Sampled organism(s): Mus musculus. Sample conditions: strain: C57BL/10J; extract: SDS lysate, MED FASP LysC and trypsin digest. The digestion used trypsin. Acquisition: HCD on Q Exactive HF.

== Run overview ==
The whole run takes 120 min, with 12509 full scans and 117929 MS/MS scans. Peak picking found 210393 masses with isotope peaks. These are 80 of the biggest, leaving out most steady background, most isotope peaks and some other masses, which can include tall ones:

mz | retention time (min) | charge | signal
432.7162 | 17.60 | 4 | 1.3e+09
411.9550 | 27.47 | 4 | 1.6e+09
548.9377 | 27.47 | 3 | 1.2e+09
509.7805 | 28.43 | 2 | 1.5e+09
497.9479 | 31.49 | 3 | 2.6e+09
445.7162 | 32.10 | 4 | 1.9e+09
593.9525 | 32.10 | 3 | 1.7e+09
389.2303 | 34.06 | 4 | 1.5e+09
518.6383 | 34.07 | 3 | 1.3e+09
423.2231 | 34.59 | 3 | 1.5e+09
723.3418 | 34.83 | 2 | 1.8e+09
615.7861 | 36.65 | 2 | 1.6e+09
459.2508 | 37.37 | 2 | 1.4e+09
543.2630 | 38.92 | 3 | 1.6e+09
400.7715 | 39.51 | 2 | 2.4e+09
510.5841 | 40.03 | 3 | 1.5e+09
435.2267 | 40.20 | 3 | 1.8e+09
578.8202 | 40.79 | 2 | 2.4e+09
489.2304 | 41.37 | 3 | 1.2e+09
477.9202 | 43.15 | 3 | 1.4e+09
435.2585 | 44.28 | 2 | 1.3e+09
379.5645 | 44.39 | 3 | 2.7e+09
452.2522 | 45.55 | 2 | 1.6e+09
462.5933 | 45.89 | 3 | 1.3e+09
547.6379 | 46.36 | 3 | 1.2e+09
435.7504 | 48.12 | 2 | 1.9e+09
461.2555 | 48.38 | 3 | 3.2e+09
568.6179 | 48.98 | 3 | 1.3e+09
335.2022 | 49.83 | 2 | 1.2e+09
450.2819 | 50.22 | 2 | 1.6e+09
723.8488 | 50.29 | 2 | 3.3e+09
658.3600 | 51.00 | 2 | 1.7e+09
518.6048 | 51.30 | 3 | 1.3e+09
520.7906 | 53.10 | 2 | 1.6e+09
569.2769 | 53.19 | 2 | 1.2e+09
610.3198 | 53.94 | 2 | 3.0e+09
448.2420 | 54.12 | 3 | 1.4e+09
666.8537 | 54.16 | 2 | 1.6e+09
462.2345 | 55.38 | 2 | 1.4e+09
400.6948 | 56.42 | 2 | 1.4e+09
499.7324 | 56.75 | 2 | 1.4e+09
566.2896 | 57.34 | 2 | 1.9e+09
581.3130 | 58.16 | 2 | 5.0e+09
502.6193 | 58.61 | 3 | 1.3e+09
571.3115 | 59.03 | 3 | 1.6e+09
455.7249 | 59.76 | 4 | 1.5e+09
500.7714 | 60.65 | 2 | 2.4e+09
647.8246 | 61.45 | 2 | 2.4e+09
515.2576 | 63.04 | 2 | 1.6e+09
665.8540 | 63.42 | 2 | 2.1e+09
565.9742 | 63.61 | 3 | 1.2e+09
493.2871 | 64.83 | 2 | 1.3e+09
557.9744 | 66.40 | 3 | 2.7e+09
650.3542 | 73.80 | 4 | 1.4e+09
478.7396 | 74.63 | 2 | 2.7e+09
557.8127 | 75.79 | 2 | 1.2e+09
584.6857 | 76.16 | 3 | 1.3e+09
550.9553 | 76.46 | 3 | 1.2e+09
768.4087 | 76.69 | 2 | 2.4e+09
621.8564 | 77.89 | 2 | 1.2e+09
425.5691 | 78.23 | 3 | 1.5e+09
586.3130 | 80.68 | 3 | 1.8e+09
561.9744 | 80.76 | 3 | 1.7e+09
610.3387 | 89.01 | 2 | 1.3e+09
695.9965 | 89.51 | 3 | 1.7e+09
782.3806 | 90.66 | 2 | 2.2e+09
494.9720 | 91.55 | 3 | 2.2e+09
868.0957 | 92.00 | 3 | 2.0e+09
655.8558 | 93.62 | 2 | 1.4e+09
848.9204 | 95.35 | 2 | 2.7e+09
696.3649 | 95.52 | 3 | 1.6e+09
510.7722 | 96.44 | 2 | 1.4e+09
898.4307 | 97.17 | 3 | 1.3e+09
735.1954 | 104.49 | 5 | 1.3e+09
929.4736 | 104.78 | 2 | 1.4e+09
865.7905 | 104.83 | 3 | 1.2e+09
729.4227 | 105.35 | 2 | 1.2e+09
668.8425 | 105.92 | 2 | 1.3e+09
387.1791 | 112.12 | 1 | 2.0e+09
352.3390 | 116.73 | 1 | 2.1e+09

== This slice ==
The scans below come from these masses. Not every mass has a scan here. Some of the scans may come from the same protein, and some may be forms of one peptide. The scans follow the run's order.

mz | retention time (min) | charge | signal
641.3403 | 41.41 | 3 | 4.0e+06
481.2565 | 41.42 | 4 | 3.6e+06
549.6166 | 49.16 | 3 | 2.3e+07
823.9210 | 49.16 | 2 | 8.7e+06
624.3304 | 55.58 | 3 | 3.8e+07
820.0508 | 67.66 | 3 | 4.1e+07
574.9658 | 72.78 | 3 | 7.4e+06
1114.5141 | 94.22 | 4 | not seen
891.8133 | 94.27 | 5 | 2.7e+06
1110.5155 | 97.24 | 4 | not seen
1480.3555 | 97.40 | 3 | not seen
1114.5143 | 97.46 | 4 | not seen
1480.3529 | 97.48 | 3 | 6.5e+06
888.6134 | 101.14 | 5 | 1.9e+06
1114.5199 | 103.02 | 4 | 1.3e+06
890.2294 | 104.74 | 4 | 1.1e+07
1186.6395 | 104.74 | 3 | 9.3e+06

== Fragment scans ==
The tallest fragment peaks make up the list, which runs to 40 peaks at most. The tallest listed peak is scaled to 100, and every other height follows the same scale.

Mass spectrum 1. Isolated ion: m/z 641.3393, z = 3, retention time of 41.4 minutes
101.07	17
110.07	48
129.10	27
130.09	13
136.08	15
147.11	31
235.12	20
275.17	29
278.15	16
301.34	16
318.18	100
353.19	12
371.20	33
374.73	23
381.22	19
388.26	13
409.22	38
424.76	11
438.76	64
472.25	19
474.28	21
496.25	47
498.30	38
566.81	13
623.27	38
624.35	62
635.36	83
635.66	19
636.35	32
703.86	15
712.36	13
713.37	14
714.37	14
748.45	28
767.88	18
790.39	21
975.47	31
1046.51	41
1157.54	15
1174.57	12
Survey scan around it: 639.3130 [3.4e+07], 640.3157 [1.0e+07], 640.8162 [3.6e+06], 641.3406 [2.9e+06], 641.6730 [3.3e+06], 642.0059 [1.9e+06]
What each peak is:
ion	m/z
Q immonium	101.07
H immonium	110.07
y1-H2O	129.10
y1-NH3	130.09
y1	147.11
y3	275.17
b5^2	318.18
b6^2	374.73
b3-H2O	381.22
y4	388.26
b7^2	438.76
b8^2	474.28
b4	498.30
b10^2	566.81
b5	635.36
parent-NH3^3	635.66
b13^2	703.86
b6	748.45
b14^2	767.88
y8	790.39
y10	975.47
y11	1046.51
y12-NH3	1157.54
y12	1174.57
What it could be:
1. REIVHIQAGQCGNQIGAK (50%)
2. REIVHLQAGQCGNQIGAK (50%)
The I/L forms fit the peaks equally well.
Protein: Tubulin beta-2A chain (Tubb2a, Q7TMM9) (or a close relative)

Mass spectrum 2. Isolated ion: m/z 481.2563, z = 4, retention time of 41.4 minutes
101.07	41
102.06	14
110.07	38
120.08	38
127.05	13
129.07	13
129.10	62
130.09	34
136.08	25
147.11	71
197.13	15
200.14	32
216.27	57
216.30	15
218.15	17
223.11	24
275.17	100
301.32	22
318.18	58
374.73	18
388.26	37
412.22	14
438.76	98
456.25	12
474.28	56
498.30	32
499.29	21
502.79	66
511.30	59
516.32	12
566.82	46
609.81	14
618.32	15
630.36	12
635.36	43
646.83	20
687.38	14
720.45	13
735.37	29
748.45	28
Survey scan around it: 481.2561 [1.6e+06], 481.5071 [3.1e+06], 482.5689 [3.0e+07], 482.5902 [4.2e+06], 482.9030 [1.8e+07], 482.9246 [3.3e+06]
What each peak is:
ion	m/z
Q immonium	101.07
E immonium	102.06
H immonium	110.07
int(AG)	129.07
y1-H2O	129.10
y1-NH3	130.09
y1	147.11
y2-H2O	200.14
y2	218.15
y3	275.17
b5^2	318.18
b6^2	374.73
y4	388.26
b7^2	438.76
b8^2	474.28
b4	498.30
y5-NH3	499.29
b9^2	502.79
y5	516.32
b10^2	566.82
b11-NH3^2	609.81
b11^2	618.32
y6	630.36
b5	635.36
b12^2	646.83
y7	687.38
a6	720.45
b6	748.45
What it could be:
1. REIVHIQAGQCGNQIGAK (50%)
2. REIVHLQAGQCGNQIGAK (50%)
The I/L forms fit the peaks equally well.
Protein: Tubulin beta-2A chain (Tubb2a, Q7TMM9) (or a close relative)

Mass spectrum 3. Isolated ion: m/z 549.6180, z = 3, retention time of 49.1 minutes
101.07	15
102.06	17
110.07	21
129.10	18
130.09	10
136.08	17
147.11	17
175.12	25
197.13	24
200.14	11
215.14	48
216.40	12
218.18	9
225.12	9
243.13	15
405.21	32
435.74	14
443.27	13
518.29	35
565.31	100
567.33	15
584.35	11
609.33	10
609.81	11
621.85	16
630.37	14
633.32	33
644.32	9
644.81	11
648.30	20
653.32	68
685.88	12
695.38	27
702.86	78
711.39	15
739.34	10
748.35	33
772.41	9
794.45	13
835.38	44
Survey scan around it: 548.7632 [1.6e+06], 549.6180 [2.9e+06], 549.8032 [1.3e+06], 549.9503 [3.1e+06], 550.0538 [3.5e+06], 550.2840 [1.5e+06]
What each peak is:
ion	m/z
Q immonium	101.07
a1	102.06
y1	175.12
a2	215.14
b2-H2O	225.12
b2	243.13
y3	405.21
y4	518.29
b5-H2O	567.33
y10^2	609.81
y5	633.32
y11-H2O^2	644.32
y11-NH3^2	644.81
y11^2	653.32
b6-H2O	695.38
y12^2	702.86
y6	748.35
b7-H2O	794.45
y7	835.38
What it could be:
1. ELVSRQVSDDLTER (99%)
Protein: Prohibitin 1 (Phb1, P67778)

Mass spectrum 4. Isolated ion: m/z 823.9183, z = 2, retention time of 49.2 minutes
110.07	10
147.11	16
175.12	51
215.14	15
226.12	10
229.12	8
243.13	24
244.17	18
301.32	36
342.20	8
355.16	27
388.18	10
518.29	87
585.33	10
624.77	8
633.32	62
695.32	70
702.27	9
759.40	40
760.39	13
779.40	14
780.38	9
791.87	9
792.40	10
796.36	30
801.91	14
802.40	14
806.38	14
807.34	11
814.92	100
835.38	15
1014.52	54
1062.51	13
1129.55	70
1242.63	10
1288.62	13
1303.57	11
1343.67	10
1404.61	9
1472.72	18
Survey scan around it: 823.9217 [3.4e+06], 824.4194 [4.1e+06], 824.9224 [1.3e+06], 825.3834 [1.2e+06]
Same neutral mass as scan 3, at another charge and at about the same time. Shared peaks include that scan's b2, y1, y4, y5 and y7.
What each peak is:
ion	m/z
y1	175.12
a2	215.14
int(DL)	229.12
b2	243.13
b3	342.20
y3-NH3	388.18
y4	518.29
b5	585.33
y5	633.32
y13^2	759.40
parent-H2O^2	814.92
y7	835.38
b9	1014.52
y9	1062.51
b10	1129.55
b11	1242.63
y11-NH3	1288.62
b12	1343.67
b13	1472.72
What it could be:
1. ELVSRQVSDDLTER (99%)
Protein: Prohibitin 1 (Phb1, P67778)

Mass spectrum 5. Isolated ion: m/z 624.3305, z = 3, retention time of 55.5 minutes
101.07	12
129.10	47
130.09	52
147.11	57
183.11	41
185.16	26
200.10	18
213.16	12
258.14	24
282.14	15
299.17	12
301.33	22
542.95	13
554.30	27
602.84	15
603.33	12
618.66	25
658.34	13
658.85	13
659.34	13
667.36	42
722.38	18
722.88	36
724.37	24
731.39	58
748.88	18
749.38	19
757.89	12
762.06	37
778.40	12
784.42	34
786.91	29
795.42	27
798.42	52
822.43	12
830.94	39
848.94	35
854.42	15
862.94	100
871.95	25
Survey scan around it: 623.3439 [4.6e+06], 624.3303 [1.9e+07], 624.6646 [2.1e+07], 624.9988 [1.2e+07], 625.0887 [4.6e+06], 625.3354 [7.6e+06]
What each peak is:
ion	m/z
Q immonium	101.07
y1-H2O	129.10
y1-NH3	130.09
y1	147.11
a2	183.11
int(AQ)	200.10
y2-H2O	258.14
b3	282.14
int(VAQ)	299.17
y14^3	554.30
y10^2	602.84
parent-NH3^3	618.66
y11-NH3^2	658.85
y11^2	667.36
y12-H2O^2	722.38
y12-NH3^2	722.88
y12^2	731.39
b13^2	748.88
b13^2 M+1	749.38
y13-NH3^2	786.91
y13^2	795.42
b14^2	798.42
y14-NH3^2	822.43
y14^2	830.94
b15-NH3^2	854.42
b15^2	862.94
What it could be:
1. [-17.0265]-QVAQQEAERARFVVEK (99%)
Protein: Prohibitin 1 (Phb1, P67778)

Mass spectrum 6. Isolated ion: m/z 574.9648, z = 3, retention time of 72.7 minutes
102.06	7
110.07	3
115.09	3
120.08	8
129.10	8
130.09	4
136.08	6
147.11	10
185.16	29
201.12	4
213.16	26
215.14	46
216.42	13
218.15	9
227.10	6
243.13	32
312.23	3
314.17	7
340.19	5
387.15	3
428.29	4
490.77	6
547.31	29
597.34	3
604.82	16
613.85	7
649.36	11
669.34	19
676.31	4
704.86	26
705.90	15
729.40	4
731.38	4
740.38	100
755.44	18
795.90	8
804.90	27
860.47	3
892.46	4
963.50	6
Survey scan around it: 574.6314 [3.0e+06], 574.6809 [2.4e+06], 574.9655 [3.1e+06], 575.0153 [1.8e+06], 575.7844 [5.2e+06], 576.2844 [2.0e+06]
What each peak is:
ion	m/z
E immonium	102.06
Y immonium	136.08
int(LS)	201.12
a2	215.14
b2	243.13
b3	314.17
int(AAED)	387.15
y8^2	490.77
y9^2	547.31
y10^2	604.82
y11^2	669.34
y12^2	704.86
y6-NH3	729.40
y13-H2O^2	731.38
y13^2	740.38
y14-H2O^2	795.90
y14^2	804.90
y7-NH3	892.46
y8-NH3	963.50
What it could be:
1. LEAAEDIAYQLSRSR picked at isotope +1 (99%)
Protein: Prohibitin 1 (Phb1, P67778)

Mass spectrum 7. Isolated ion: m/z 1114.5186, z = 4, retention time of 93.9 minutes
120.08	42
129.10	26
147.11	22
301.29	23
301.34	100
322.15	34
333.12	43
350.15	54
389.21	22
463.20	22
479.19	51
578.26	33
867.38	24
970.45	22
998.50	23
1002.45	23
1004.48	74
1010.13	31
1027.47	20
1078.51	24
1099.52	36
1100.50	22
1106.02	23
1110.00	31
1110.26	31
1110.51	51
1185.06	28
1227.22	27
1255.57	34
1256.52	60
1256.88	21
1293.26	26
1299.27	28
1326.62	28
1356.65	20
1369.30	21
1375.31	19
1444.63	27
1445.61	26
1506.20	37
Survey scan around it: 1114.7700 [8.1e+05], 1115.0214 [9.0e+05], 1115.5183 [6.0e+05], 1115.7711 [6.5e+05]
What each peak is:
ion	m/z
F immonium	120.08
y1-H2O	129.10
y1	147.11
a2	322.15
b2	350.15
y4	389.21
b3	479.19
b4	578.26
y27^3	1004.48
y30^3	1099.52
parent-H2O^4	1110.00
parent-NH3^4	1110.26
y10-H2O	1110.51
y21^2	1185.06
y34^3	1255.57
y35^3	1293.26
y23-NH3^2	1326.62
y37^3	1369.30
b12	1444.63
y27^2	1506.20
What it could be:
1. FW[+15.9949]EVISDEHGIDPTGSYHGDSDLQLERINVYYNEAAGNK (40%)
2. something unlisted (60%)
Protein: Tubulin beta-2A chain (Tubb2a, Q7TMM9), if the peptide is right

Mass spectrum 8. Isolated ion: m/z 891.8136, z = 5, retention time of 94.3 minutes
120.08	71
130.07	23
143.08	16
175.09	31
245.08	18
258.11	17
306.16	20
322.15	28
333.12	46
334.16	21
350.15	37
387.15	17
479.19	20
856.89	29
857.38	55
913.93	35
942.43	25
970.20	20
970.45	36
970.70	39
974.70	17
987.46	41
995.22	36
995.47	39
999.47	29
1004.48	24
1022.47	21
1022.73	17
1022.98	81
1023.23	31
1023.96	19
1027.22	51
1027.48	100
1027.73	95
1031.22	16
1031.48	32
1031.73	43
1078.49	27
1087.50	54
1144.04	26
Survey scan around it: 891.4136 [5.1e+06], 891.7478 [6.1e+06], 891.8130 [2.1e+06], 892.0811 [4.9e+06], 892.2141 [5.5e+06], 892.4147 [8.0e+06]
What each peak is:
ion	m/z
F immonium	120.08
a2	322.15
b2	350.15
b3	479.19
y27^3	1004.48
What it could be:
1. FW[+15.9949]EVISDEHGIDPTGSYHGDSDLQLERINVYYNEAAGNK (40%)
2. something unlisted (60%)
Protein: Tubulin beta-2A chain (Tubb2a, Q7TMM9), if the peptide is right

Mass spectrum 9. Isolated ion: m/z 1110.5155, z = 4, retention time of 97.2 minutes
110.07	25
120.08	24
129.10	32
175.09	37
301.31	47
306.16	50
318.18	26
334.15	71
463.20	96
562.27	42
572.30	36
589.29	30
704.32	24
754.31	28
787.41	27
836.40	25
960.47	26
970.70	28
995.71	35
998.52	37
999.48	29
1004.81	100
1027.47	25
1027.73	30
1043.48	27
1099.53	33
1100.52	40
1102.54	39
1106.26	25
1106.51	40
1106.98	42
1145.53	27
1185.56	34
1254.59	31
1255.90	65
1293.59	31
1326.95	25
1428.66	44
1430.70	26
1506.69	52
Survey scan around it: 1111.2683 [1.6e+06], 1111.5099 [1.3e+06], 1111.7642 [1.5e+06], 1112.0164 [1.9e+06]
What each peak is:
ion	m/z
H immonium	110.07
F immonium	120.08
y1-H2O	129.10
a2	306.16
y3	318.18
b2	334.15
b3	463.20
b4	562.27
y6	589.29
parent-NH3^4	1106.26
parent-NH3^4 M+1	1106.51
What it could be:
1. FWEVISDEHGIDPTGSYHGDSDLQLERINVYYNEAAGNK (60%)
2. something unlisted (40%)
Protein: Tubulin beta-2A chain (Tubb2a, Q7TMM9), if the peptide is right

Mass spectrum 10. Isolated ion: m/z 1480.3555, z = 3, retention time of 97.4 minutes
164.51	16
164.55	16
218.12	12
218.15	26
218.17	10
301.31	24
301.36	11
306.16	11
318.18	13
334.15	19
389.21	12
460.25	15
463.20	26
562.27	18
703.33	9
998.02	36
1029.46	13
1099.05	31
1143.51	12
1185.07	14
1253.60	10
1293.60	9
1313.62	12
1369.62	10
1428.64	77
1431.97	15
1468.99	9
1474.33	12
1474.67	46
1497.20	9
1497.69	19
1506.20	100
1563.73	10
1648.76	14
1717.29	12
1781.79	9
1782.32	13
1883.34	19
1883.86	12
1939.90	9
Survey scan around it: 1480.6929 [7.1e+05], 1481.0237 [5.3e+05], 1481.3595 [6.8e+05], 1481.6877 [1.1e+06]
What each peak is:
ion	m/z
a2	306.16
y3	318.18
b2	334.15
y4	389.21
y5	460.25
b3	463.20
b4	562.27
y7	703.33
y17^2	998.02
y9	1029.46
y19^2	1099.05
b9	1143.51
y21^2	1185.07
y22^2	1253.60
b11	1313.62
y24-H2O^2	1369.62
b12	1428.64
parent-H2O^3	1474.33
parent-NH3^3	1474.67
y27-H2O^2	1497.20
y27-NH3^2	1497.69
y27^2	1506.20
y28^2	1563.73
y30^2	1648.76
y31^2	1717.29
What it could be:
1. FWEVISDEHGIDPTGSYHGDSDLQLERINVYYNEAAGNK (90%)
Protein: Tubulin beta-2A chain (Tubb2a, Q7TMM9)

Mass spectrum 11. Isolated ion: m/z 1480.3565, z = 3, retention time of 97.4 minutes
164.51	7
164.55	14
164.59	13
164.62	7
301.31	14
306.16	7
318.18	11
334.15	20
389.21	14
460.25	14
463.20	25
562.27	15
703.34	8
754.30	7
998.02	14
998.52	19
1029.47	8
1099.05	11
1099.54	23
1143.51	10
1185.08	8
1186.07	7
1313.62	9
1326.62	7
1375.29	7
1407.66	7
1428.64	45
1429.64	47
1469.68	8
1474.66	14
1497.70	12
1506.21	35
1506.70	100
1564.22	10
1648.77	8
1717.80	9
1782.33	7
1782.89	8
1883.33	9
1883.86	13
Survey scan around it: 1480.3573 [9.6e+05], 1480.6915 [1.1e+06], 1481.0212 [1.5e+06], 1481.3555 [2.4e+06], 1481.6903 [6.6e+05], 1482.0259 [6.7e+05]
Same precursor as scan 10 and at about the same time. Recurring here: scan 10's y5, y7, y9, y17^2, y19^2, y21^2, y27^2 and y30^2.
What each peak is:
ion	m/z
a2	306.16
y3	318.18
b2	334.15
y4	389.21
y5	460.25
b3	463.20
b4	562.27
y7	703.34
y17^2	998.02
y17^2 M+1	998.52
y9	1029.47
y19^2	1099.05
y19^2 M+1	1099.54
b9	1143.51
y21^2	1185.08
b11	1313.62
y23-NH3^2	1326.62
b12	1428.64
b12 M+1	1429.64
parent-NH3^3	1474.66
y27-NH3^2	1497.70
y27^2	1506.21
y27^2 M+1	1506.70
y30^2	1648.77
What it could be:
1. FWEVISDEHGIDPTGSYHGDSDLQLERINVYYNEAAGNK (90%)
Protein: Tubulin beta-2A chain (Tubb2a, Q7TMM9)

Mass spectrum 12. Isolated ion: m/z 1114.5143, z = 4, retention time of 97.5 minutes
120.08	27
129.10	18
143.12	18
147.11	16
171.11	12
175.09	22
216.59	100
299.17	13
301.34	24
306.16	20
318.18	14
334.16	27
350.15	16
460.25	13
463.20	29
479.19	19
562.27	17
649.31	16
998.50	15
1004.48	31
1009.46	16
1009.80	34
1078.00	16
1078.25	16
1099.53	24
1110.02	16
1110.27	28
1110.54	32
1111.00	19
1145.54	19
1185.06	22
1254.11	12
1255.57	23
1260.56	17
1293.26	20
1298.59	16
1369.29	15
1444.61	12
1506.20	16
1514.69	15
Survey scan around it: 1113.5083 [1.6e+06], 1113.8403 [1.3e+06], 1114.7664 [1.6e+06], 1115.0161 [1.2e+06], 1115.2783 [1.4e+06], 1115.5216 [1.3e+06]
What each peak is:
ion	m/z
F immonium	120.08
y1-H2O	129.10
int(GI-CO)	143.12
y1	147.11
int(GI)	171.11
a2	306.16
y3	318.18
b2	334.16
y5	460.25
b3	463.20
b4	562.27
y27^3	1004.48
y30^3	1099.53
parent-H2O^4	1110.02
parent-NH3^4	1110.27
y10-H2O	1110.54
y21^2	1185.06
y35^3	1298.59
b12	1444.61
y27^2	1506.20
What it could be:
1. FWEVISDEH[+15.9949]GIDPTGSYHGDSDLQLERINVYYNEAAGNK (25%)
2. FW[+15.9949]EVISDEHGIDPTGSYHGDSDLQLERINVYYNEAAGNK (5%)
3. something unlisted (70%)
Same sequence; the site is what is uncertain.
Protein: Tubulin beta-2A chain (Tubb2a, Q7TMM9), if the peptide is right

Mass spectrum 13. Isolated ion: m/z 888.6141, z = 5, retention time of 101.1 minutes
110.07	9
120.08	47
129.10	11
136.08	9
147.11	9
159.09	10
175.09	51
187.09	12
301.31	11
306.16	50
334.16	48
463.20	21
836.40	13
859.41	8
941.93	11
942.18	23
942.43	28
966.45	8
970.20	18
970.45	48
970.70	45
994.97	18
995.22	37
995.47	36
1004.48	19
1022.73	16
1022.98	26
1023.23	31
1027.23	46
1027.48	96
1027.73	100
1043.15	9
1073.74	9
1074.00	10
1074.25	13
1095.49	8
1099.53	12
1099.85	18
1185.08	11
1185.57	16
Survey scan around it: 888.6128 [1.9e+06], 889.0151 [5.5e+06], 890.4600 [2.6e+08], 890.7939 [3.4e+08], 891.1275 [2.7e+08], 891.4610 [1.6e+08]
The same neutral mass as scan 10, in a different charge state, but 4 min later. Recurring here: scan 10's b2, b3 and y21^2.
What each peak is:
ion	m/z
H immonium	110.07
F immonium	120.08
y1-H2O	129.10
Y immonium	136.08
y1	147.11
W immonium	159.09
a2	306.16
b2	334.16
b3	463.20
b7-H2O	859.41
y27^3	1004.48
y30^3	1099.53
y21^2	1185.08
What it could be:
1. FWEVISDEHGIDPTGSYHGDSDLQLERINVYYNEAAGNK (60%)
2. something unlisted (40%)
Protein: Tubulin beta-2A chain (Tubb2a, Q7TMM9), if the peptide is right

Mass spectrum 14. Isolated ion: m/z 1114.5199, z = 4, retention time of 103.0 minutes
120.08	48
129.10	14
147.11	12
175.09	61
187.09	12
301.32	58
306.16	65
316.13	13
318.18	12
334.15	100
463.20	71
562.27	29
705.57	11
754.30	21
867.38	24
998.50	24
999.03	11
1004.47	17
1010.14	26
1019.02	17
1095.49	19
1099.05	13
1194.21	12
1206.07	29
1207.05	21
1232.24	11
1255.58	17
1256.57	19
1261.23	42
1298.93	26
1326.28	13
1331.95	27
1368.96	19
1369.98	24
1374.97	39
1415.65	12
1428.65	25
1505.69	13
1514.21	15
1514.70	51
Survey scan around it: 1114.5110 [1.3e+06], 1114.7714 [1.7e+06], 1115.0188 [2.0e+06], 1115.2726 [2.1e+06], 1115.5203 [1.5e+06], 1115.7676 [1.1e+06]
What each peak is:
ion	m/z
F immonium	120.08
y1-H2O	129.10
y1	147.11
a2	306.16
y3	318.18
b2	334.15
b3	463.20
b4	562.27
y19^2	1099.05
b12	1428.65
y27-NH3^2	1505.69
y27^2	1514.21
y27^2 M+1	1514.70
What it could be:
1. FWEVISDEHGIDPTGSYH[+15.9949]GDSDLQLERINVYYNEAAGNK (20%)
2. FWEVISDEHGIDP[+15.9949]TGSYHGDSDLQLERINVYYNEAAGNK (15%)
3. something unlisted (65%)
Same sequence; the site is what is uncertain.
Protein: Tubulin beta-2A chain (Tubb2a, Q7TMM9), if the peptide is right

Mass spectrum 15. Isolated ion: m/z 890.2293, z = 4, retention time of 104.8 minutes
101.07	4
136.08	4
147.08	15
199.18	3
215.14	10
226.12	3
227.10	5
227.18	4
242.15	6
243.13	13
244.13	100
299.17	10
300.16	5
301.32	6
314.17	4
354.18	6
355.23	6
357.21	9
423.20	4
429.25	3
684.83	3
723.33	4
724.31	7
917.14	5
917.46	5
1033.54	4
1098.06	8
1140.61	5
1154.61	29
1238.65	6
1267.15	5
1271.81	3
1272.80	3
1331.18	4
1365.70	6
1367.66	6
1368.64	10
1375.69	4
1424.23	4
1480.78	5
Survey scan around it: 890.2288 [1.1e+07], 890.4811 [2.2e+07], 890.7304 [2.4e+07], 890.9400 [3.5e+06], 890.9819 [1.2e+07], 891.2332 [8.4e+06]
What each peak is:
ion	m/z
Q immonium	101.07
Y immonium	136.08
y1	147.08
int(LL-CO)	199.18
a2	215.14
y2-H2O	226.12
y2-NH3	227.10
int(LL)	227.18
int(QL)	242.15
b2	243.13
y2	244.13
int(DIA)	300.16
b3	314.17
int(PAGQ)	354.18
int(LLQ)	355.23
y3	357.21
b19^2	1098.06
b20^2	1154.61
b22^2	1238.65
b23^2	1267.15
b24^2	1331.18
b25-H2O^2	1365.70
b26^2	1424.23
b27^2	1480.78
What it could be:
1. LEAAEDIAYQLSRSRNITYLPAGQSVLLQLPQ (90%)
Protein: Prohibitin 1 (Phb1, P67778)

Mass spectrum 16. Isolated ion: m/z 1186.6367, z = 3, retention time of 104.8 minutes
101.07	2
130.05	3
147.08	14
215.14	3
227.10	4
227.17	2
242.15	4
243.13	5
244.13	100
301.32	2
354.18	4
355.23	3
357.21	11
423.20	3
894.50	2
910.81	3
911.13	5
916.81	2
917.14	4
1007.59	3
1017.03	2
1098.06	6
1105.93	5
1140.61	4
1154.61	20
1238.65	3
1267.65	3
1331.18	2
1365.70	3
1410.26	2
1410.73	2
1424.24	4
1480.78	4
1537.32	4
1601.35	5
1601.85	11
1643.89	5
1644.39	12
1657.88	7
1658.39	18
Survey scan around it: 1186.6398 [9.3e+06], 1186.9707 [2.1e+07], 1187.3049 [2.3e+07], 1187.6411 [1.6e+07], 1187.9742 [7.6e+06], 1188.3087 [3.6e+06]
The same neutral mass as scan 15, in a different charge state and at about the same time. Recurring here: that scan's b20^2, b22^2, b24^2, b26^2, b27^2, y1, y2 and y3.
What each peak is:
ion	m/z
Q immonium	101.07
y1-NH3	130.05
y1	147.08
a2	215.14
y2-NH3	227.10
int(LL)	227.17
int(QL)	242.15
b2	243.13
y2	244.13
int(PAGQ)	354.18
int(LLQ)	355.23
y3	357.21
y9-H2O	1007.59
b19^2	1098.06
y30^3	1105.93
b20^2	1154.61
b22^2	1238.65
b24^2	1331.18
b25-H2O^2	1365.70
b26^2	1424.24
b27^2	1480.78
b28^2	1537.32
b29^2	1601.35
b29^2 M+1	1601.85
b30^2	1657.88
y30^2	1658.39
What it could be:
1. LEAAEDIAYQLSRSRNITYLPAGQSVLLQLPQ (90%)
Protein: Prohibitin 1 (Phb1, P67778)

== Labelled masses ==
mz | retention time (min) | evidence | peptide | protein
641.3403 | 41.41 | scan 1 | REIVHIQAGQCGNQIGAK (I or L uncertain) | Tubb2a (or a close relative)
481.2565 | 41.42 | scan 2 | REIVHIQAGQCGNQIGAK (I or L uncertain) | Tubb2a (or a close relative)
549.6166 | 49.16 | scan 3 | ELVSRQVSDDLTER | Phb1
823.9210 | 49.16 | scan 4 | ELVSRQVSDDLTER | Phb1
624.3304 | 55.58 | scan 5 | [-17.0265]-QVAQQEAERARFVVEK | Phb1
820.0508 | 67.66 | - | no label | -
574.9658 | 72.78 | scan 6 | LEAAEDIAYQLSRSR picked at isotope +1 | Phb1
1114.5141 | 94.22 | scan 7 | FW[+15.9949]EVISDEHGIDPTGSYHGDSDLQLERINVYYNEAAGNK (only a guess) | Tubb2a, if the peptide is right
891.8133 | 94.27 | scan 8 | FW[+15.9949]EVISDEHGIDPTGSYHGDSDLQLERINVYYNEAAGNK (only a guess) | Tubb2a, if the peptide is right
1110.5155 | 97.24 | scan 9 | FWEVISDEHGIDPTGSYHGDSDLQLERINVYYNEAAGNK (uncertain) | Tubb2a, if the peptide is right
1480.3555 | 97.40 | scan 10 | FWEVISDEHGIDPTGSYHGDSDLQLERINVYYNEAAGNK | Tubb2a
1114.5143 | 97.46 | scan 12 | FWEVISDEH[+15.9949]GIDPTGSYHGDSDLQLERINVYYNEAAGNK (only a guess) | Tubb2a, if the peptide is right
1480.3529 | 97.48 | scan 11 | FWEVISDEHGIDPTGSYHGDSDLQLERINVYYNEAAGNK | Tubb2a
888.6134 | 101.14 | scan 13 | FWEVISDEHGIDPTGSYHGDSDLQLERINVYYNEAAGNK (uncertain) | Tubb2a, if the peptide is right
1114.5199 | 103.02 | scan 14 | FWEVISDEHGIDPTGSYH[+15.9949]GDSDLQLERINVYYNEAAGNK (only a guess) | Tubb2a, if the peptide is right
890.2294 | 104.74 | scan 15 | LEAAEDIAYQLSRSRNITYLPAGQSVLLQLPQ | Phb1
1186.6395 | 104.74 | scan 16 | LEAAEDIAYQLSRSRNITYLPAGQSVLLQLPQ | Phb1

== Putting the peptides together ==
- Scans 1, 2, 10 and 11: 2 peptides of Tubulin beta-2A chain (Tubb2a, Q7TMM9). These scans cover residues 2-58 of its 445 residues. 1 of the peptides could also come from a close relative. Scans 7, 8, 9, 12, 13 and 14 may belong here too.
- Scans 3, 4, 5, 6, 15 and 16: 4 peptides of Prohibitin 1 (Phb1, P67778). These scans cover residues 144-157, 187-202 and 241-272 of its 272 residues.